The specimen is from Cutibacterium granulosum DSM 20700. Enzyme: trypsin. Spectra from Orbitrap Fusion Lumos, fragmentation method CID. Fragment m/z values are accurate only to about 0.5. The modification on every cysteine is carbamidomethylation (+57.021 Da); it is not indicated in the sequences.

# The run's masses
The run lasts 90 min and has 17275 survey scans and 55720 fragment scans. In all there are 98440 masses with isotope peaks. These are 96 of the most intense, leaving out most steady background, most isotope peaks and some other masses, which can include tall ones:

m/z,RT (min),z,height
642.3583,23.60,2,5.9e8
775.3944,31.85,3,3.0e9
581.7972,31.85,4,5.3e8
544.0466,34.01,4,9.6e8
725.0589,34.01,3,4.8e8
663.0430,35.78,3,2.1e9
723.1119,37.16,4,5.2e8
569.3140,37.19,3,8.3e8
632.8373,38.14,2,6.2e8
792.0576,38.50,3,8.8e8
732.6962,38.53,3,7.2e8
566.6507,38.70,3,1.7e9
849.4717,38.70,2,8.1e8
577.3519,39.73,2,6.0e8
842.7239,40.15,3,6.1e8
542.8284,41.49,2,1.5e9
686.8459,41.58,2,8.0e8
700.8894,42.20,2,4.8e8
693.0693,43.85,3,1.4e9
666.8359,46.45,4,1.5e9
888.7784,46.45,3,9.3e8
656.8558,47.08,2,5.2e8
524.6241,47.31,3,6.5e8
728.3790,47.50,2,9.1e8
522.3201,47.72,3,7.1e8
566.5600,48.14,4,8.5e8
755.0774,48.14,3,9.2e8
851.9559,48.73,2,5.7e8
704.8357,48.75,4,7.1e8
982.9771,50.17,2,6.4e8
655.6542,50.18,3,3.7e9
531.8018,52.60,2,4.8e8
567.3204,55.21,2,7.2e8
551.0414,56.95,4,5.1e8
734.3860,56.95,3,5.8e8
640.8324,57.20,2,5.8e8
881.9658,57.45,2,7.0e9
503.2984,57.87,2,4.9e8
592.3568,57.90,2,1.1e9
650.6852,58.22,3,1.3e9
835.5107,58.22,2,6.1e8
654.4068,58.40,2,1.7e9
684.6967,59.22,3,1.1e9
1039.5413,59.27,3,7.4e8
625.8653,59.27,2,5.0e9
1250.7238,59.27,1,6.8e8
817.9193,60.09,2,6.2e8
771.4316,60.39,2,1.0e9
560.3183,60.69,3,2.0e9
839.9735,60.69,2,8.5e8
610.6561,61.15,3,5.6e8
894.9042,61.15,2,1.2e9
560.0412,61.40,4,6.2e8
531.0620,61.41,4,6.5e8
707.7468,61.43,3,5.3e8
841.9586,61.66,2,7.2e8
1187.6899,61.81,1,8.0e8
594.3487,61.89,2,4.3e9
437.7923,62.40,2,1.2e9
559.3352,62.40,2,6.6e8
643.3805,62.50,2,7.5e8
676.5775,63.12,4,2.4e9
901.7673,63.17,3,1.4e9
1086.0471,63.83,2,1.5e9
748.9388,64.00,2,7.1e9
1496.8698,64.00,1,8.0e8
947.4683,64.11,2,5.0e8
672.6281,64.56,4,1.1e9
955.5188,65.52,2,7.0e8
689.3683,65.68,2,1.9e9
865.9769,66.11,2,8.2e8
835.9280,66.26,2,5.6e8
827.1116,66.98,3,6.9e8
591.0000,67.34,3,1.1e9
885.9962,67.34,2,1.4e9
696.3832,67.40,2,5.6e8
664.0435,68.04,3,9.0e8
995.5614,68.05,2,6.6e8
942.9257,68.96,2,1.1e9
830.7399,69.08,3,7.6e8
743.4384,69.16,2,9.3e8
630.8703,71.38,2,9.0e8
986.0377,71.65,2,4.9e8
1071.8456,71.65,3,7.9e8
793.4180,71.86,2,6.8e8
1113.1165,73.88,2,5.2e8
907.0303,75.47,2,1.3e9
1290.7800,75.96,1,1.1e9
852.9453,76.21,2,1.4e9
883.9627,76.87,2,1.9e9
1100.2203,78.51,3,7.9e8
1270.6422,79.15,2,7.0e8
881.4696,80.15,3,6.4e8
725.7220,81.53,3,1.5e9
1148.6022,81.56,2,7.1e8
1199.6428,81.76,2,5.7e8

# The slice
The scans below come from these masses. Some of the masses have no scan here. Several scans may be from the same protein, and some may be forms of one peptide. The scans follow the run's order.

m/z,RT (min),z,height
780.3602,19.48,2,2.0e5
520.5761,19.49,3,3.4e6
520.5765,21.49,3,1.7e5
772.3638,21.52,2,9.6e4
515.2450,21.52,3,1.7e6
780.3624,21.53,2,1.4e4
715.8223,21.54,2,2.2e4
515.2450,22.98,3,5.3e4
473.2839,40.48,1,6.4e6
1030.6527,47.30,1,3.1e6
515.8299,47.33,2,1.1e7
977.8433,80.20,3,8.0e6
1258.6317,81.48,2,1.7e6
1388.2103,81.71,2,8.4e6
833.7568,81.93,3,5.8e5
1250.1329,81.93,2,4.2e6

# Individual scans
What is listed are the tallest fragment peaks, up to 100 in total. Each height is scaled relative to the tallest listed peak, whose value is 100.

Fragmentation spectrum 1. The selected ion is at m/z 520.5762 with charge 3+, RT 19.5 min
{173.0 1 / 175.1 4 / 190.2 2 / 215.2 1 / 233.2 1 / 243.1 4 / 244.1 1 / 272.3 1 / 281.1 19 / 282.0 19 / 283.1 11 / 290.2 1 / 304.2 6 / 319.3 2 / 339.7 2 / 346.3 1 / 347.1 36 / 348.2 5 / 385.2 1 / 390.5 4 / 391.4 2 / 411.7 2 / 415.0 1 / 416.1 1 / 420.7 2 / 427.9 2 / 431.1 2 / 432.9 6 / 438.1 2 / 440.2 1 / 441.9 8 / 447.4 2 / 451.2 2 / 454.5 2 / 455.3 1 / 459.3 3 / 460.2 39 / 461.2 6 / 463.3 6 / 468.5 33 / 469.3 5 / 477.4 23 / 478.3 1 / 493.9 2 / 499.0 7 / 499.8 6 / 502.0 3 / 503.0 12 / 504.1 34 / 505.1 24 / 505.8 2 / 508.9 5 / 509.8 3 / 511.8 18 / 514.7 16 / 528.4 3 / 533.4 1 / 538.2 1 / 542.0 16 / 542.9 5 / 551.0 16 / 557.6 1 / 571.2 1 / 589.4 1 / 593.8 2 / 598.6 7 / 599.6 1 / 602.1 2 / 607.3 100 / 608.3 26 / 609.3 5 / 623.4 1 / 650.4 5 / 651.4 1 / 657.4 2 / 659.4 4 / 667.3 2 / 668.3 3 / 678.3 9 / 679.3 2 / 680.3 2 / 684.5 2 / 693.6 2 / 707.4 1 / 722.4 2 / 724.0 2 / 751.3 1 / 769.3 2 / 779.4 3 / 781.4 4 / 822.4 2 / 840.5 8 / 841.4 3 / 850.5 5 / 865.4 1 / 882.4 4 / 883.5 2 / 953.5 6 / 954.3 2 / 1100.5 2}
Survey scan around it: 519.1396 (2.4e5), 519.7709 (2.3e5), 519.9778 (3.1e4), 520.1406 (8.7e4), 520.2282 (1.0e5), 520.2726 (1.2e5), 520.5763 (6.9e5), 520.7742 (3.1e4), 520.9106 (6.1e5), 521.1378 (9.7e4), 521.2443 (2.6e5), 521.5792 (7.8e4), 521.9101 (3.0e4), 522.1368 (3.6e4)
Putative peptide: IEAHSENTAM[+15.9949]IGDR [99%]
Source protein: HAD family hydrolase (H641_05761, U1EXL8)
Peak identities:
y1	175.1
b2	243.1
y5++	304.2
y3	347.1
b8++	441.9
y8++	447.4
b4	451.2
y4	460.2
y4 13C	461.2
b9-H2O++	468.5
b9++	477.4
y9-H2O++	503.0
y9++	511.8
precursor-H2O+++	514.7
b10-H2O++	542.0
b10++	551.0
y5	607.3
y5 13C	608.3
y12++	659.4
b6	667.3
y6	678.3
y6 13C	679.3
y7	779.4
b7	781.4
b8	882.4
b8 13C	883.5
b9	953.5
b9 13C	954.3

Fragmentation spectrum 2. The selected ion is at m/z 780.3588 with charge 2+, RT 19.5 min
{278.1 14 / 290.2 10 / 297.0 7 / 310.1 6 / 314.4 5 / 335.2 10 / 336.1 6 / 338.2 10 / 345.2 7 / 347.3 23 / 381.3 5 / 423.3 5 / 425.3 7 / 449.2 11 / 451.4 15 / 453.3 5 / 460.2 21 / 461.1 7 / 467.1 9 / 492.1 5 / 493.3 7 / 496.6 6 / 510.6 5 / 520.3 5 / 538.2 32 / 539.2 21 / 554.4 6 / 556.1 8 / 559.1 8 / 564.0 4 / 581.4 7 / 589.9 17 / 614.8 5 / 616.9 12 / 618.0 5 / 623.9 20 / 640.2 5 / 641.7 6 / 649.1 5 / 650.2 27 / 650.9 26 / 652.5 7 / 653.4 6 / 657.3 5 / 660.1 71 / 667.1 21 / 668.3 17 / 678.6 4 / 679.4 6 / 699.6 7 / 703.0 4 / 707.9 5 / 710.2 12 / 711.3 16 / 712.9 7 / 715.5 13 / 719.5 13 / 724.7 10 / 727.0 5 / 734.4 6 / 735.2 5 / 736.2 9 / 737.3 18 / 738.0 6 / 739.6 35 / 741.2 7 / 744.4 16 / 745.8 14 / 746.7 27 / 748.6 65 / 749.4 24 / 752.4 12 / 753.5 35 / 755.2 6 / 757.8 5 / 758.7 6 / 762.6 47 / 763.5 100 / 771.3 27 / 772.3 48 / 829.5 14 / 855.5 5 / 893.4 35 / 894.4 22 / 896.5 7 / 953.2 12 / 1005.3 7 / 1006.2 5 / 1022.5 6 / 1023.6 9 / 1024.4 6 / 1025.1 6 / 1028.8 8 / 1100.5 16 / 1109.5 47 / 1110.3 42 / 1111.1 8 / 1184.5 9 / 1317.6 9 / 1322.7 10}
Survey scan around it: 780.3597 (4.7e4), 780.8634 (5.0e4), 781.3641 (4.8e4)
Putative peptide: IEAHSENTAM[+15.9949]IGDR [99%]
Source protein: HAD family hydrolase (H641_05761, U1EXL8)
Peak identities:
y2	290.2
y3	347.3
a4	423.3
y4	460.2
y4 13C	461.1
b5-H2O	520.3
b5	538.2
y11++	623.9
precursor-H2O++	771.3
precursor-NH3++	772.3
y8	893.4
y8 13C	894.4
y9-NH3	1005.3
y9-NH3 13C	1006.2
y9	1022.5
b10	1100.5
y10	1109.5
y12	1317.6

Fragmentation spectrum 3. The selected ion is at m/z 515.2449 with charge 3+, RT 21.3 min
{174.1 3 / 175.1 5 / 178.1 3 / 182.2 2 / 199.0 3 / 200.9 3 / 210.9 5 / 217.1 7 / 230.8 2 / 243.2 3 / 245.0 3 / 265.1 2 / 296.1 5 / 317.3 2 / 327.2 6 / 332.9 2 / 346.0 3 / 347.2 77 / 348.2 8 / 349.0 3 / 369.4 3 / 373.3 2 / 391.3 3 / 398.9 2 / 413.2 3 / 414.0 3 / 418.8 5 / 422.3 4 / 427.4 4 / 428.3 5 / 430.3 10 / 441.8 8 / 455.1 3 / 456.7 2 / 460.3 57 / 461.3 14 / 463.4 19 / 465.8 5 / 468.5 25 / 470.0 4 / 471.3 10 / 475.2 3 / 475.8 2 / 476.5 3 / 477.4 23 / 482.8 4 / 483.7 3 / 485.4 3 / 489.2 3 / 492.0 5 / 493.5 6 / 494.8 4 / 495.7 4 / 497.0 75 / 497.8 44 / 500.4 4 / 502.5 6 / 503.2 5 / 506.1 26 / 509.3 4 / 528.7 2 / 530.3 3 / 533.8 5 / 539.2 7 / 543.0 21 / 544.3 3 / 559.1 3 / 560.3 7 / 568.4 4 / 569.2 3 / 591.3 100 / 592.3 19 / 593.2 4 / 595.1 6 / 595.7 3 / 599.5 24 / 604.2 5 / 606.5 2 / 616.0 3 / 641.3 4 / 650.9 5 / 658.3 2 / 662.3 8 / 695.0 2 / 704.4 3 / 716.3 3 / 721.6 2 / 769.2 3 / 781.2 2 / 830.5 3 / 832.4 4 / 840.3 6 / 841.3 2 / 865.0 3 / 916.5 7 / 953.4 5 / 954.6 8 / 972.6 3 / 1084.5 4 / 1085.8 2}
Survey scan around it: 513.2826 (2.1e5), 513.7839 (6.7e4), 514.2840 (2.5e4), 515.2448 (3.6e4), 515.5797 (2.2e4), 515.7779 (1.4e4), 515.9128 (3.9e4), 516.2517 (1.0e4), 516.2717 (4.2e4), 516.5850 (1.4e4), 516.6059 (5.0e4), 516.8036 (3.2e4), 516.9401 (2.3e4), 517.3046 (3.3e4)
Compared with scan 2, the neutral mass is about 15.99 Da lighter. Shared peaks include scan 2's y3 and y4. Moved by the same mass: scan 2's b10 to 1084.5.
Putative peptide: IEAHSENTAMIGDR [99%]
Source protein: HAD family hydrolase (H641_05761, U1EXL8)
Peak identities:
y1	175.1
b2	243.2
y3	347.2
y8-H2O++	430.3
b8++	441.8
y4	460.3
y4 13C	461.3
b9-H2O++	468.5
b9++	477.4
b10++	543.0
y5	591.3
y5 13C	592.3
b11++	599.5
y6	662.3
b9	953.4
b10	1084.5

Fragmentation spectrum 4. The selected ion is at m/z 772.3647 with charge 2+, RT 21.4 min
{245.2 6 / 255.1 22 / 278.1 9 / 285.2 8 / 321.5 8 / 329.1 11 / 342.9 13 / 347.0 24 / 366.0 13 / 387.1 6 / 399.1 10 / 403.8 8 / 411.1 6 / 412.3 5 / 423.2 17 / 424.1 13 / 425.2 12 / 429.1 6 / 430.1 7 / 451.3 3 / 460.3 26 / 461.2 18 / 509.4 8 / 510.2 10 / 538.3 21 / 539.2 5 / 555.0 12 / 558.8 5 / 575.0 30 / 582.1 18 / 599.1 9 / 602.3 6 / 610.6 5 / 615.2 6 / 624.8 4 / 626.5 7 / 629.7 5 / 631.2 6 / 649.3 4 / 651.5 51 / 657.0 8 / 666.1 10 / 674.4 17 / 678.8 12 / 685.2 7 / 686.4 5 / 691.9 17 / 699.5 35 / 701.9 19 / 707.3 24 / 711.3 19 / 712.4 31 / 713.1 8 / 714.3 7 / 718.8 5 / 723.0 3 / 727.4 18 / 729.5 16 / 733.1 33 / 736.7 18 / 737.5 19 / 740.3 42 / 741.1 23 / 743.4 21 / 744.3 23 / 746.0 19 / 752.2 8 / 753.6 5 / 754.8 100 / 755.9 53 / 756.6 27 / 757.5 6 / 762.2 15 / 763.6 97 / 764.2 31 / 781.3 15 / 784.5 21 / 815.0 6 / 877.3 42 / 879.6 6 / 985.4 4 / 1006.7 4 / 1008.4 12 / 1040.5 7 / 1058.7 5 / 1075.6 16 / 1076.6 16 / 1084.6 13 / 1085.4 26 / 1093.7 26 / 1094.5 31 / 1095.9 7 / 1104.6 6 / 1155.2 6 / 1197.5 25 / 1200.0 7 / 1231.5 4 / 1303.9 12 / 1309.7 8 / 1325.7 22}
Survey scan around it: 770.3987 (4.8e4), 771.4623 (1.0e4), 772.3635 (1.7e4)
The same neutral mass as scan 3, in a different charge state and at about the same time. Recurring here: scan 3's b10, y3 and y4.
Putative peptide: IEAHSENTAMIGDR [99%]
Source protein: HAD family hydrolase (H641_05761, U1EXL8)
Peak identities:
y3-H2O	329.1
y3	347.0
a4	423.2
b4	451.3
y4	460.3
a5	510.2
b5	538.3
b5 13C	539.2
b6-H2O	649.3
y12++	651.5
precursor-NH3++	764.2
b7	781.3
y8	877.3
y9	1006.7
b10	1084.6
y10	1093.7
b11	1197.5

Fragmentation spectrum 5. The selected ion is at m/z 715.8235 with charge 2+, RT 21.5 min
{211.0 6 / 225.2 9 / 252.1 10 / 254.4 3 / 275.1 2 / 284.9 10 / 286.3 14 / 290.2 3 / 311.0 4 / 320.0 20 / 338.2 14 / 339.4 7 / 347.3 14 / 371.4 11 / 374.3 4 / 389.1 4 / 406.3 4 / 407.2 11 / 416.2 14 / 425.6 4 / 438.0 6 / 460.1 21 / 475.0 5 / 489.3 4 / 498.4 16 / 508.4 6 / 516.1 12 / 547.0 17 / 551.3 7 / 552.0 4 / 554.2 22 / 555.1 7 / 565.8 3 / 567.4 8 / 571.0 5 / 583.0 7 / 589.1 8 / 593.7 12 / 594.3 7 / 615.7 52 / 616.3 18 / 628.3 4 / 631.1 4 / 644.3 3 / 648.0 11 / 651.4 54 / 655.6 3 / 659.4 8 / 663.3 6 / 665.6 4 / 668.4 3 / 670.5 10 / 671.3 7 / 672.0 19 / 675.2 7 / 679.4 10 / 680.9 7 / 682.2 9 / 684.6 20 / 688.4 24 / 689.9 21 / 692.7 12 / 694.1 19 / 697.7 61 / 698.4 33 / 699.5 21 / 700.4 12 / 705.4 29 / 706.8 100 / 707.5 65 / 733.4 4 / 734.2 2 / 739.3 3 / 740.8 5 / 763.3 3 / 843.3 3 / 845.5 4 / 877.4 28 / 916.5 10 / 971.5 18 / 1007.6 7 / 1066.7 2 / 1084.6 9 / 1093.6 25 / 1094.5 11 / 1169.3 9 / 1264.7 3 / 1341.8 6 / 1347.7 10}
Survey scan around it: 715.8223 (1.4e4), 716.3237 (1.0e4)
Compared with scan 3, this peptide measures about 113.08 Da lighter. The two peak together, so the shorter may have broken off the longer in the ion source. The peaks in common include that scan's y3 and y4. Moved by the same mass: scan 3's b10 to 971.5 (b9 here).
Putative peptide: EAHSENTAMIGDR [98%]
Source protein: HAD family hydrolase (H641_05761, U1EXL8)
Peak identities:
y2	290.2
b3-H2O	320.0
b3	338.2
y3	347.3
b4-H2O	407.2
y4	460.1
b5	554.2
b5 13C	555.1
y11++	615.7
y6-H2O	644.3
y12++	651.4
b6	668.4
precursor-H2O++	706.8
y7	763.3
y8	877.4
b9	971.5
b10-H2O	1066.7
b10	1084.6
y10	1093.6
y10 13C	1094.5

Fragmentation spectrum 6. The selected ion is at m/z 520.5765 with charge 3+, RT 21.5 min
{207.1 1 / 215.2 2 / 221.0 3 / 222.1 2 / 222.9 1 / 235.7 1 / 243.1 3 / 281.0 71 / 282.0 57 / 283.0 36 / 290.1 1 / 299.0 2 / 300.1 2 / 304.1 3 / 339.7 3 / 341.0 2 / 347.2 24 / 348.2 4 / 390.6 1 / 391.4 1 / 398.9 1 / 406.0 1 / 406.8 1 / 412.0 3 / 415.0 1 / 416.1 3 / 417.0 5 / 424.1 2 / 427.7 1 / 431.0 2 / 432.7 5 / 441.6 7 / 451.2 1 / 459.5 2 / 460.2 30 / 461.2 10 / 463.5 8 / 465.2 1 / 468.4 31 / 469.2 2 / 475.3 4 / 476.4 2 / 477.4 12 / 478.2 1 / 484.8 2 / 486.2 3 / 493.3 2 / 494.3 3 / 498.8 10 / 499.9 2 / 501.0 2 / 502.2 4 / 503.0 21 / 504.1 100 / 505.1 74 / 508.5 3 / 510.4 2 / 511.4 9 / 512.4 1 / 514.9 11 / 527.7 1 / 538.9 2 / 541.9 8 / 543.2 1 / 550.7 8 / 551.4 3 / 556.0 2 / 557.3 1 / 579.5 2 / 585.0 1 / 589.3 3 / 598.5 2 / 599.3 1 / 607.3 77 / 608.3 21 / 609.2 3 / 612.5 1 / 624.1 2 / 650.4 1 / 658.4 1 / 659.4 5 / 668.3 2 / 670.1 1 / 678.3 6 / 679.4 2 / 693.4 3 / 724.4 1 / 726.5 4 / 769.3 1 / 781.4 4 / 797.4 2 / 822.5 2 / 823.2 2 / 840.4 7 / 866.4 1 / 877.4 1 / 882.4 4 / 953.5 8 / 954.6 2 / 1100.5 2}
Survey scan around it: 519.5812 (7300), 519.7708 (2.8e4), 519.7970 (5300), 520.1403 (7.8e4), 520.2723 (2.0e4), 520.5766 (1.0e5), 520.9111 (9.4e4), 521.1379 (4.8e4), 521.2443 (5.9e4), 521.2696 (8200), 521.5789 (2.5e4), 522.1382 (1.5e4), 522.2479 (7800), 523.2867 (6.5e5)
Same precursor as scan 1, but 2 min later. Shared peaks include scan 1's b9++, b10++, y3, y4, y5, y5++, y6 and y12++.
Putative peptide: IEAHSENTAM[+15.9949]IGDR [99%]
Source protein: HAD family hydrolase (H641_05761, U1EXL8)
Peak identities:
b2	243.1
y5++	304.1
y6++	339.7
y3	347.2
b8++	441.6
y4	460.2
y4 13C	461.2
b9-H2O++	468.4
b9++	477.4
y9-H2O++	503.0
precursor-H2O+++	514.9
b10++	550.7
y5-H2O	589.3
y5	607.3
y5 13C	608.3
y12++	659.4
y6	678.3
y6 13C	679.4
b13++	693.4
b7	781.4
b8	882.4
b9	953.5
b9 13C	954.6
b10	1100.5

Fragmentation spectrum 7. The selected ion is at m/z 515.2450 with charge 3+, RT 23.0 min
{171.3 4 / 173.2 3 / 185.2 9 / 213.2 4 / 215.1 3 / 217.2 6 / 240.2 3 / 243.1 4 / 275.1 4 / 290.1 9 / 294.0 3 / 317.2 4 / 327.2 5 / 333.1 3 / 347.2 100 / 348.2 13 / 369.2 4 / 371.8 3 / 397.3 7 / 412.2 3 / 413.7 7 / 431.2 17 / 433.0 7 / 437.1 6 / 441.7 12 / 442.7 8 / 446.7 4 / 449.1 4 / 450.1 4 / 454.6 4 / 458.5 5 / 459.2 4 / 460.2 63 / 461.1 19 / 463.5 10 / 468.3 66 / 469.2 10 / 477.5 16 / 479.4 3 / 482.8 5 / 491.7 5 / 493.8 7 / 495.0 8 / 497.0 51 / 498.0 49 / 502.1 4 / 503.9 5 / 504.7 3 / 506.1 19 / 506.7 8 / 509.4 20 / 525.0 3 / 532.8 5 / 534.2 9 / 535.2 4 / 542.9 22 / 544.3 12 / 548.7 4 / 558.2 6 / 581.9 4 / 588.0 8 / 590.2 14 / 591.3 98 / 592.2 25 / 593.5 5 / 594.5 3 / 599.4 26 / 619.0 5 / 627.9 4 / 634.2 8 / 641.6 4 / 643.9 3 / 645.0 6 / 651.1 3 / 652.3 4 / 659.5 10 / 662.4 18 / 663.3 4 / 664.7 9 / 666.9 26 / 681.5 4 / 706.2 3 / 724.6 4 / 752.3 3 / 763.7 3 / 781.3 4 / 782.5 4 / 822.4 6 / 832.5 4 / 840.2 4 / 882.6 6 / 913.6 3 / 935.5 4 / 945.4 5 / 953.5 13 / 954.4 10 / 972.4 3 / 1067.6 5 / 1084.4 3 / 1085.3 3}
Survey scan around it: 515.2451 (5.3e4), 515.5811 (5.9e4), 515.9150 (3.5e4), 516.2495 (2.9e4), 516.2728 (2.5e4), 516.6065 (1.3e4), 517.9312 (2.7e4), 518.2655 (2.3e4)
Same precursor as scan 3, but 2 min later. The peaks in common include that scan's b9++, b10, b10++, b11++, y3, y4, y5 and y6.
Putative peptide: IEAHSENTAMIGDR [99%]
Source protein: HAD family hydrolase (H641_05761, U1EXL8)
Peak identities:
a2	215.1
b2	243.1
y2	290.1
y3	347.2
b8++	441.7
y4	460.2
y4 13C	461.1
b9-H2O++	468.3
b9++	477.5
precursor-H2O+++	509.4
b10-NH3++ or b10-H2O++	534.2
b10++	542.9
b11-H2O++	590.2
y5	591.3
y5 13C	592.2
b11++	599.4
y6	662.4
y6 13C	663.3
b7	781.3
b9	953.5
b9 13C	954.4
b10	1084.4

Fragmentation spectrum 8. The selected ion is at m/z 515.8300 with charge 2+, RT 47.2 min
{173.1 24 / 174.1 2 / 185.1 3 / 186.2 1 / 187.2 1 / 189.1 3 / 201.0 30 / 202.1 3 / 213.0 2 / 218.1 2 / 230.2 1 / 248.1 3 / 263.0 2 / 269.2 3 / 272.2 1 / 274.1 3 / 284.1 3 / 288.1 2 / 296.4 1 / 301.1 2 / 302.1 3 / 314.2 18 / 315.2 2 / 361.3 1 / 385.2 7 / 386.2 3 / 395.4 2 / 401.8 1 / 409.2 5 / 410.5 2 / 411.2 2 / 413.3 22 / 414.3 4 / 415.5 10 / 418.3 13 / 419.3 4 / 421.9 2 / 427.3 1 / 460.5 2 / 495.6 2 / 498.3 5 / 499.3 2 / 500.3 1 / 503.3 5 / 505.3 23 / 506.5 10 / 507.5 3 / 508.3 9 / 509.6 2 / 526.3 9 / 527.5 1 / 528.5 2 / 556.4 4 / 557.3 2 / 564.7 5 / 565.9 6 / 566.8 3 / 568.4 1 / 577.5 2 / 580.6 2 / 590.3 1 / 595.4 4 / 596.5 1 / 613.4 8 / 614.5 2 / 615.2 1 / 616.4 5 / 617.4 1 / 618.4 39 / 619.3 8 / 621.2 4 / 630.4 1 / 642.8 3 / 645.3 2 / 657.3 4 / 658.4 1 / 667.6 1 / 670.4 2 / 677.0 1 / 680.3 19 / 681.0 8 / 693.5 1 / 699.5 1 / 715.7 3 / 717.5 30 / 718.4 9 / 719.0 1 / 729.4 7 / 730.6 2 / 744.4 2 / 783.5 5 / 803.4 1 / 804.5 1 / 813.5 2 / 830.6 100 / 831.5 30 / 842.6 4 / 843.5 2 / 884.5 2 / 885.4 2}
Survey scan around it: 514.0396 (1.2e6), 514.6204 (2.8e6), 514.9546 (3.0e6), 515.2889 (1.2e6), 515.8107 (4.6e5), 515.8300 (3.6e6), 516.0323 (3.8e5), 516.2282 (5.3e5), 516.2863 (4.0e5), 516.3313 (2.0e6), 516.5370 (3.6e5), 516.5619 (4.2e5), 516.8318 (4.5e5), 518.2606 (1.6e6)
Putative peptide: TVLVLSGITK [99%]
Source protein: HAD family hydrolase (H641_05761, U1EXL8)
Peak identities:
a2	173.1
b2	201.0
y2	248.1
b3	314.2
a4	385.2
b4	413.3
b4 13C	414.3
y4	418.3
y4 13C	419.3
y5	505.3
b5-H2O	508.3
b5	526.3
b5 13C	527.5
b6-H2O	595.4
b6-H2O 13C	596.5
b6	613.4
b6 13C	614.5
y6	618.4
y6 13C	619.3
y7	717.5
y7 13C	718.4
b8	783.5
y8	830.6
y8 13C	831.5

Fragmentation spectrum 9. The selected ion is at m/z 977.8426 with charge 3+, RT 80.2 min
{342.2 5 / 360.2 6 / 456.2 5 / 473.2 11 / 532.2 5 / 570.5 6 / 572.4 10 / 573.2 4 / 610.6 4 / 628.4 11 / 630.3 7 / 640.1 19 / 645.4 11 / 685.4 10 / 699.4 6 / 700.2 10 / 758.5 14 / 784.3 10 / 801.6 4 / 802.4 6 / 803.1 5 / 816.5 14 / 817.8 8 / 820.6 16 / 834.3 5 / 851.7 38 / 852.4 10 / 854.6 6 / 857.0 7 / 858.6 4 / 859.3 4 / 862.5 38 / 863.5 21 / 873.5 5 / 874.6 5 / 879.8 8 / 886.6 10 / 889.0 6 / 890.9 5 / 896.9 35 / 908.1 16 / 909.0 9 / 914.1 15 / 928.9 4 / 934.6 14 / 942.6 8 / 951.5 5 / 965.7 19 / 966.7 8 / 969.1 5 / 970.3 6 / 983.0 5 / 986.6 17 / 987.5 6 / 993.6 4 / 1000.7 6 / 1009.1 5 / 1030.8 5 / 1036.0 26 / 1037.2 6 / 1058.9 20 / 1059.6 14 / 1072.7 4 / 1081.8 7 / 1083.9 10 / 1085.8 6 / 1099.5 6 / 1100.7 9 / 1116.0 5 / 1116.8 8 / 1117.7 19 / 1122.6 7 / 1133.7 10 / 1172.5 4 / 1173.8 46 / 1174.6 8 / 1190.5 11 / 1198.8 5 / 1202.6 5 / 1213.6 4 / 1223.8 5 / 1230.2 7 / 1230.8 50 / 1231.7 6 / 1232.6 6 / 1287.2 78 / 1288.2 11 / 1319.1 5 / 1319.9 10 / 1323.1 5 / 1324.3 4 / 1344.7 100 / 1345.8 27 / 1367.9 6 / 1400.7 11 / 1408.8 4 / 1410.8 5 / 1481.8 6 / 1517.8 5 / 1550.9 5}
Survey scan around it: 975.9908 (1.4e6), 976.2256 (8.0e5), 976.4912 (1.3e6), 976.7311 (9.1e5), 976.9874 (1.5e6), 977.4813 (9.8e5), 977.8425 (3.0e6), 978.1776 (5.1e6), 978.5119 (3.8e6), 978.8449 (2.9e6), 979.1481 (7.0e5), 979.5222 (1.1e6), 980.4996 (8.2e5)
Putative peptide: RENIDAYPYRPNLVLDSVDDLIDLI [99%]
Source protein: HAD family hydrolase (H641_05761, U1EXL8)
Peak identities:
y3	360.2
y4	473.2
b5	628.4
b10++	640.1
b6	699.4
y7	816.5
b21+++	820.6
b14++	851.7
b7	862.5
b7 13C	863.5
b15++	908.1
b24+++	934.6
b8-NH3	942.6
b16++	965.7
b17++	1009.1
y18++	1036.0
b18++	1058.9
y10	1117.7
b9	1122.6
b20++	1173.8
b21++	1230.2
y11	1230.8
y11 13C	1231.7
b24++	1400.7

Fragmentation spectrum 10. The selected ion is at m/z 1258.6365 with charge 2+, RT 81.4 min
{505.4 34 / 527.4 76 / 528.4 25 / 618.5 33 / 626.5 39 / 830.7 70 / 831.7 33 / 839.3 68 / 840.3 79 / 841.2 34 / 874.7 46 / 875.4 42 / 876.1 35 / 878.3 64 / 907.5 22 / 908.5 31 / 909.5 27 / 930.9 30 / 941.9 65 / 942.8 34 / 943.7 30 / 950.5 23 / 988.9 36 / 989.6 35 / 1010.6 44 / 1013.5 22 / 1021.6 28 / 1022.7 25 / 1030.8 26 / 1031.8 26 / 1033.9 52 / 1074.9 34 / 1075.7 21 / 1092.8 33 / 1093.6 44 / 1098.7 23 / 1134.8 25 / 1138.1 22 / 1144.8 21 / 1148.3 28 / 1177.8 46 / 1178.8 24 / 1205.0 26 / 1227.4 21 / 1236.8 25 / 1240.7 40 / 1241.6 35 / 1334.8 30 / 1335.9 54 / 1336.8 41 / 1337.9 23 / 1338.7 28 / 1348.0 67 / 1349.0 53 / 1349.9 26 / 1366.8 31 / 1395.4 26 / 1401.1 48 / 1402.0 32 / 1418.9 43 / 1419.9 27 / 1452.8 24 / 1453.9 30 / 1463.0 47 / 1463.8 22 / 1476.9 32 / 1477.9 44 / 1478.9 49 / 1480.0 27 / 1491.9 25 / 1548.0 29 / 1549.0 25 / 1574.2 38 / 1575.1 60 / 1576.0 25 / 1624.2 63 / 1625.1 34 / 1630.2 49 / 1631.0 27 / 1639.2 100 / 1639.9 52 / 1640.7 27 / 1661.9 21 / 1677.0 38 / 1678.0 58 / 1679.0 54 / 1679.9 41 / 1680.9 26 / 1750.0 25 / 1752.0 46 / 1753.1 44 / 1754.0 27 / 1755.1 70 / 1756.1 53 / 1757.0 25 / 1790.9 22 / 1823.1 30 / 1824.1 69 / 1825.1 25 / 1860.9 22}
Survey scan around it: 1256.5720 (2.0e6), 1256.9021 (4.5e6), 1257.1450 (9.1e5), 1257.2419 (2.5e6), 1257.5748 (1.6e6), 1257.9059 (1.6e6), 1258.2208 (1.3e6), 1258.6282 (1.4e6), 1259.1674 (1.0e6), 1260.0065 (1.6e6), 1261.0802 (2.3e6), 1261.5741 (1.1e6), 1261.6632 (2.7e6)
Putative peptide: MDTDMVAGM[+15.9949]EAGLFTVLVLSGITK as its M+1 isotope [50%]; else M[+15.9949]DTDMVAGMEAGLFTVLVLSGITK as its M+1 isotope [25%]
Source protein: HAD family hydrolase (H641_05761, U1EXL8), if the peptide is right
Peak identities under the best match:
y5	505.4
y6	618.5
y8	830.7
y8 13C	831.7
b9-H2O	950.5
y10	1030.8
y11	1177.8
y11 13C	1178.8
b13	1338.7
y13	1348.0
y13 13C	1349.0
y14	1418.9
y14 13C	1419.9
y15	1548.0
y15 13C	1549.0
y17	1752.0
y17 13C	1753.1
y18	1823.1

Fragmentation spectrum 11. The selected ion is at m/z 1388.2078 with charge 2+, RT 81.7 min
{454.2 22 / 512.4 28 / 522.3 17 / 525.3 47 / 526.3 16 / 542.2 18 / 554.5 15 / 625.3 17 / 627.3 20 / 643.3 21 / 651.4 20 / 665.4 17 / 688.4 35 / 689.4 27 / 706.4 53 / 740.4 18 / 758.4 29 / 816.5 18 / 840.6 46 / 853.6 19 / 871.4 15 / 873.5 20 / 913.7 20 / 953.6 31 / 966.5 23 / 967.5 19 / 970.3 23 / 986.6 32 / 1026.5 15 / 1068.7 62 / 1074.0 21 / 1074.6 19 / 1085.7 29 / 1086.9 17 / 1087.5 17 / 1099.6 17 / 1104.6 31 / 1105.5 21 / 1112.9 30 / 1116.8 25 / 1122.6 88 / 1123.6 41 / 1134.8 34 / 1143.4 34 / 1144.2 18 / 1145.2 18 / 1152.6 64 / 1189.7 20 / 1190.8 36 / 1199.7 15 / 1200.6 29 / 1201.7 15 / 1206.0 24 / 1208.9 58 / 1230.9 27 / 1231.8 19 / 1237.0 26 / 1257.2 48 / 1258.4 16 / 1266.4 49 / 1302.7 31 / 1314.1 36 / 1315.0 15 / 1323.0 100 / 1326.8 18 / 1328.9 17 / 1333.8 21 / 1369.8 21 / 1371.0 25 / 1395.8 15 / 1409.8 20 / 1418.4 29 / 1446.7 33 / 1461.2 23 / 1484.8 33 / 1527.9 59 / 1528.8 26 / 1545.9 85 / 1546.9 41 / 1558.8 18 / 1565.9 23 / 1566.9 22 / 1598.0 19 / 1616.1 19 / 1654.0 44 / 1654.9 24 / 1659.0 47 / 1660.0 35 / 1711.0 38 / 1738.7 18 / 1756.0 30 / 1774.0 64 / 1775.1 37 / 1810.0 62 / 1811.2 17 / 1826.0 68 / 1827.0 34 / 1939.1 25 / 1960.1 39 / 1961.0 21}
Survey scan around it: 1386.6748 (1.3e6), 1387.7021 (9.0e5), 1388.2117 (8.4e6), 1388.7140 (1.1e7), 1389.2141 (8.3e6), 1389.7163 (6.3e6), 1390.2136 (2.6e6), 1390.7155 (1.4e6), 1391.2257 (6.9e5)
Against scan 9, this peptide measures about 156.10 Da lighter. Recurring here: scan 9's y7 and y11. Shifted by that mass: that scan's b7 to 706.4 (b6 here), b9 to 966.5 (b8 here).
Putative peptide: ENIDAYPYRPNLVLDSVDDLIDLI [99%]
Source protein: HAD family hydrolase (H641_05761, U1EXL8)
Peak identities:
b4-H2O	454.2
b5-H2O	525.3
b6-H2O	688.4
b6	706.4
y7	816.5
b8	966.5
b9-H2O	1104.6
b9	1122.6
b9 13C	1123.6
y11	1230.9
y11 13C	1231.8
b22++	1266.4
b11	1333.8
b12	1446.7
b13	1545.9
b13 13C	1546.9
y15	1654.0
y15 13C	1654.9
b14	1659.0
b14 13C	1660.0
b15-H2O	1756.0
b15	1774.0
b15 13C	1775.1
y16	1810.0
y16 13C	1811.2
b17	1960.1
b17 13C	1961.0

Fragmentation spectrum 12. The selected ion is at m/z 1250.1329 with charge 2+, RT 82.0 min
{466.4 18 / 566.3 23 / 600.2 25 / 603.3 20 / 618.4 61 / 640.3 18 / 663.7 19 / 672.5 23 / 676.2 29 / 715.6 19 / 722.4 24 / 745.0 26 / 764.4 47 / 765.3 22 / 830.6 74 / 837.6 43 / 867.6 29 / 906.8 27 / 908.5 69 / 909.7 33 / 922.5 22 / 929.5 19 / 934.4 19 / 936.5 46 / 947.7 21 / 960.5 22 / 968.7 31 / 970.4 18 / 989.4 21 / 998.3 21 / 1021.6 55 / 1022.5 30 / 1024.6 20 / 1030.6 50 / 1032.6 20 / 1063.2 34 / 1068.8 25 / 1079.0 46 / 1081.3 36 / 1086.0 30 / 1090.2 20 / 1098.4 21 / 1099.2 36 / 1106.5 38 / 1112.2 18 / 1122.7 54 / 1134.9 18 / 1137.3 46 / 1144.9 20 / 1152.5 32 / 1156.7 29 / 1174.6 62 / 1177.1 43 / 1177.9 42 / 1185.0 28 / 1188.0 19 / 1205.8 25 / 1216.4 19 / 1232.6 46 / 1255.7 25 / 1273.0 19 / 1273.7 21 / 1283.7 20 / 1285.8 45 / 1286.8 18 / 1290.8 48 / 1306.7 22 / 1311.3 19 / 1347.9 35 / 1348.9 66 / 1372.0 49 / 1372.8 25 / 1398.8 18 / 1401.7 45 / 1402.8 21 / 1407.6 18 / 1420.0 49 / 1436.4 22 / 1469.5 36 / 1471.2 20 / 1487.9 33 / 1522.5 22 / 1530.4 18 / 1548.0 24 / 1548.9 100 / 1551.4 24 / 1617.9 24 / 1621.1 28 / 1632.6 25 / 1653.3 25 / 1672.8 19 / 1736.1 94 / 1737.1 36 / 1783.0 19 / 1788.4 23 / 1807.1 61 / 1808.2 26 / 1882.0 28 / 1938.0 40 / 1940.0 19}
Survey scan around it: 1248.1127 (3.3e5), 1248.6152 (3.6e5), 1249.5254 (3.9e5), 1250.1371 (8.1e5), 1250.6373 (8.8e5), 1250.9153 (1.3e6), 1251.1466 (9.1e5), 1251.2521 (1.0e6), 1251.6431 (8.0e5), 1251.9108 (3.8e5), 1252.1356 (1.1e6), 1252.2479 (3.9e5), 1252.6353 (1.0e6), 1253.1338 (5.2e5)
Compared with scan 8, this peptide measures about 1468.61 Da heavier. Recurring here: scan 8's y6 and y8. Shifted by that mass: scan 8's b3 to 1783.0 (b17 here), b4 to 1882.0 (b18 here).
Putative peptide: MDTDMVAGMEAGLFTVLVLSGITK [99%]
Source protein: HAD family hydrolase (H641_05761, U1EXL8)
Peak identities:
a5	566.3
y6	618.4
b7	764.4
b7 13C	765.3
y8	830.6
b9-H2O	934.4
y10	1030.6
b11	1152.5
y12	1290.8
y13	1347.9
y15	1548.0
y17	1736.1
y17 13C	1737.1
b17	1783.0
y18	1807.1
y18 13C	1808.2
b18	1882.0

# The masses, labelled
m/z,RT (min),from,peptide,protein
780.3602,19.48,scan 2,IEAHSENTAM[+15.9949]IGDR,HAD family hydrolase (U1EXL8)
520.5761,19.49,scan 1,IEAHSENTAM[+15.9949]IGDR,HAD family hydrolase (U1EXL8)
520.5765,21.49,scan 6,IEAHSENTAM[+15.9949]IGDR,HAD family hydrolase (U1EXL8)
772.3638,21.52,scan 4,IEAHSENTAMIGDR,HAD family hydrolase (U1EXL8)
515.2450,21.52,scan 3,IEAHSENTAMIGDR,HAD family hydrolase (U1EXL8)
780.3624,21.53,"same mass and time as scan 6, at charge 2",IEAHSENTAM[+15.9949]IGDR,HAD family hydrolase (U1EXL8)
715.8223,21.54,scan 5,EAHSENTAMIGDR,HAD family hydrolase (U1EXL8)
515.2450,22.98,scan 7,IEAHSENTAMIGDR,HAD family hydrolase (U1EXL8)
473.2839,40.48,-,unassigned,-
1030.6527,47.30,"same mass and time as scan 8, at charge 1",TVLVLSGITK,HAD family hydrolase (U1EXL8)
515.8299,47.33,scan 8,TVLVLSGITK,HAD family hydrolase (U1EXL8)
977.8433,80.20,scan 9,RENIDAYPYRPNLVLDSVDDLIDLI,HAD family hydrolase (U1EXL8)
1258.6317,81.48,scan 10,MDTDMVAGM[+15.9949]EAGLFTVLVLSGITK as its M+1 isotope (only a guess),"HAD family hydrolase (U1EXL8), if the peptide is right"
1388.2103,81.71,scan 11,ENIDAYPYRPNLVLDSVDDLIDLI,HAD family hydrolase (U1EXL8)
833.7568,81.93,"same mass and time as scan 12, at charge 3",MDTDMVAGMEAGLFTVLVLSGITK,HAD family hydrolase (U1EXL8)
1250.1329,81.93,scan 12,MDTDMVAGMEAGLFTVLVLSGITK,HAD family hydrolase (U1EXL8)

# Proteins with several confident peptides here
- Scans 1, 2, 3, 4, 5, 6, 7, 8, 9, 11 and 12: 6 peptides of HAD family hydrolase (H641_05761, U1EXL8). These scans cover residues 197-259 of its 259 residues. Scan 10 may belong here too.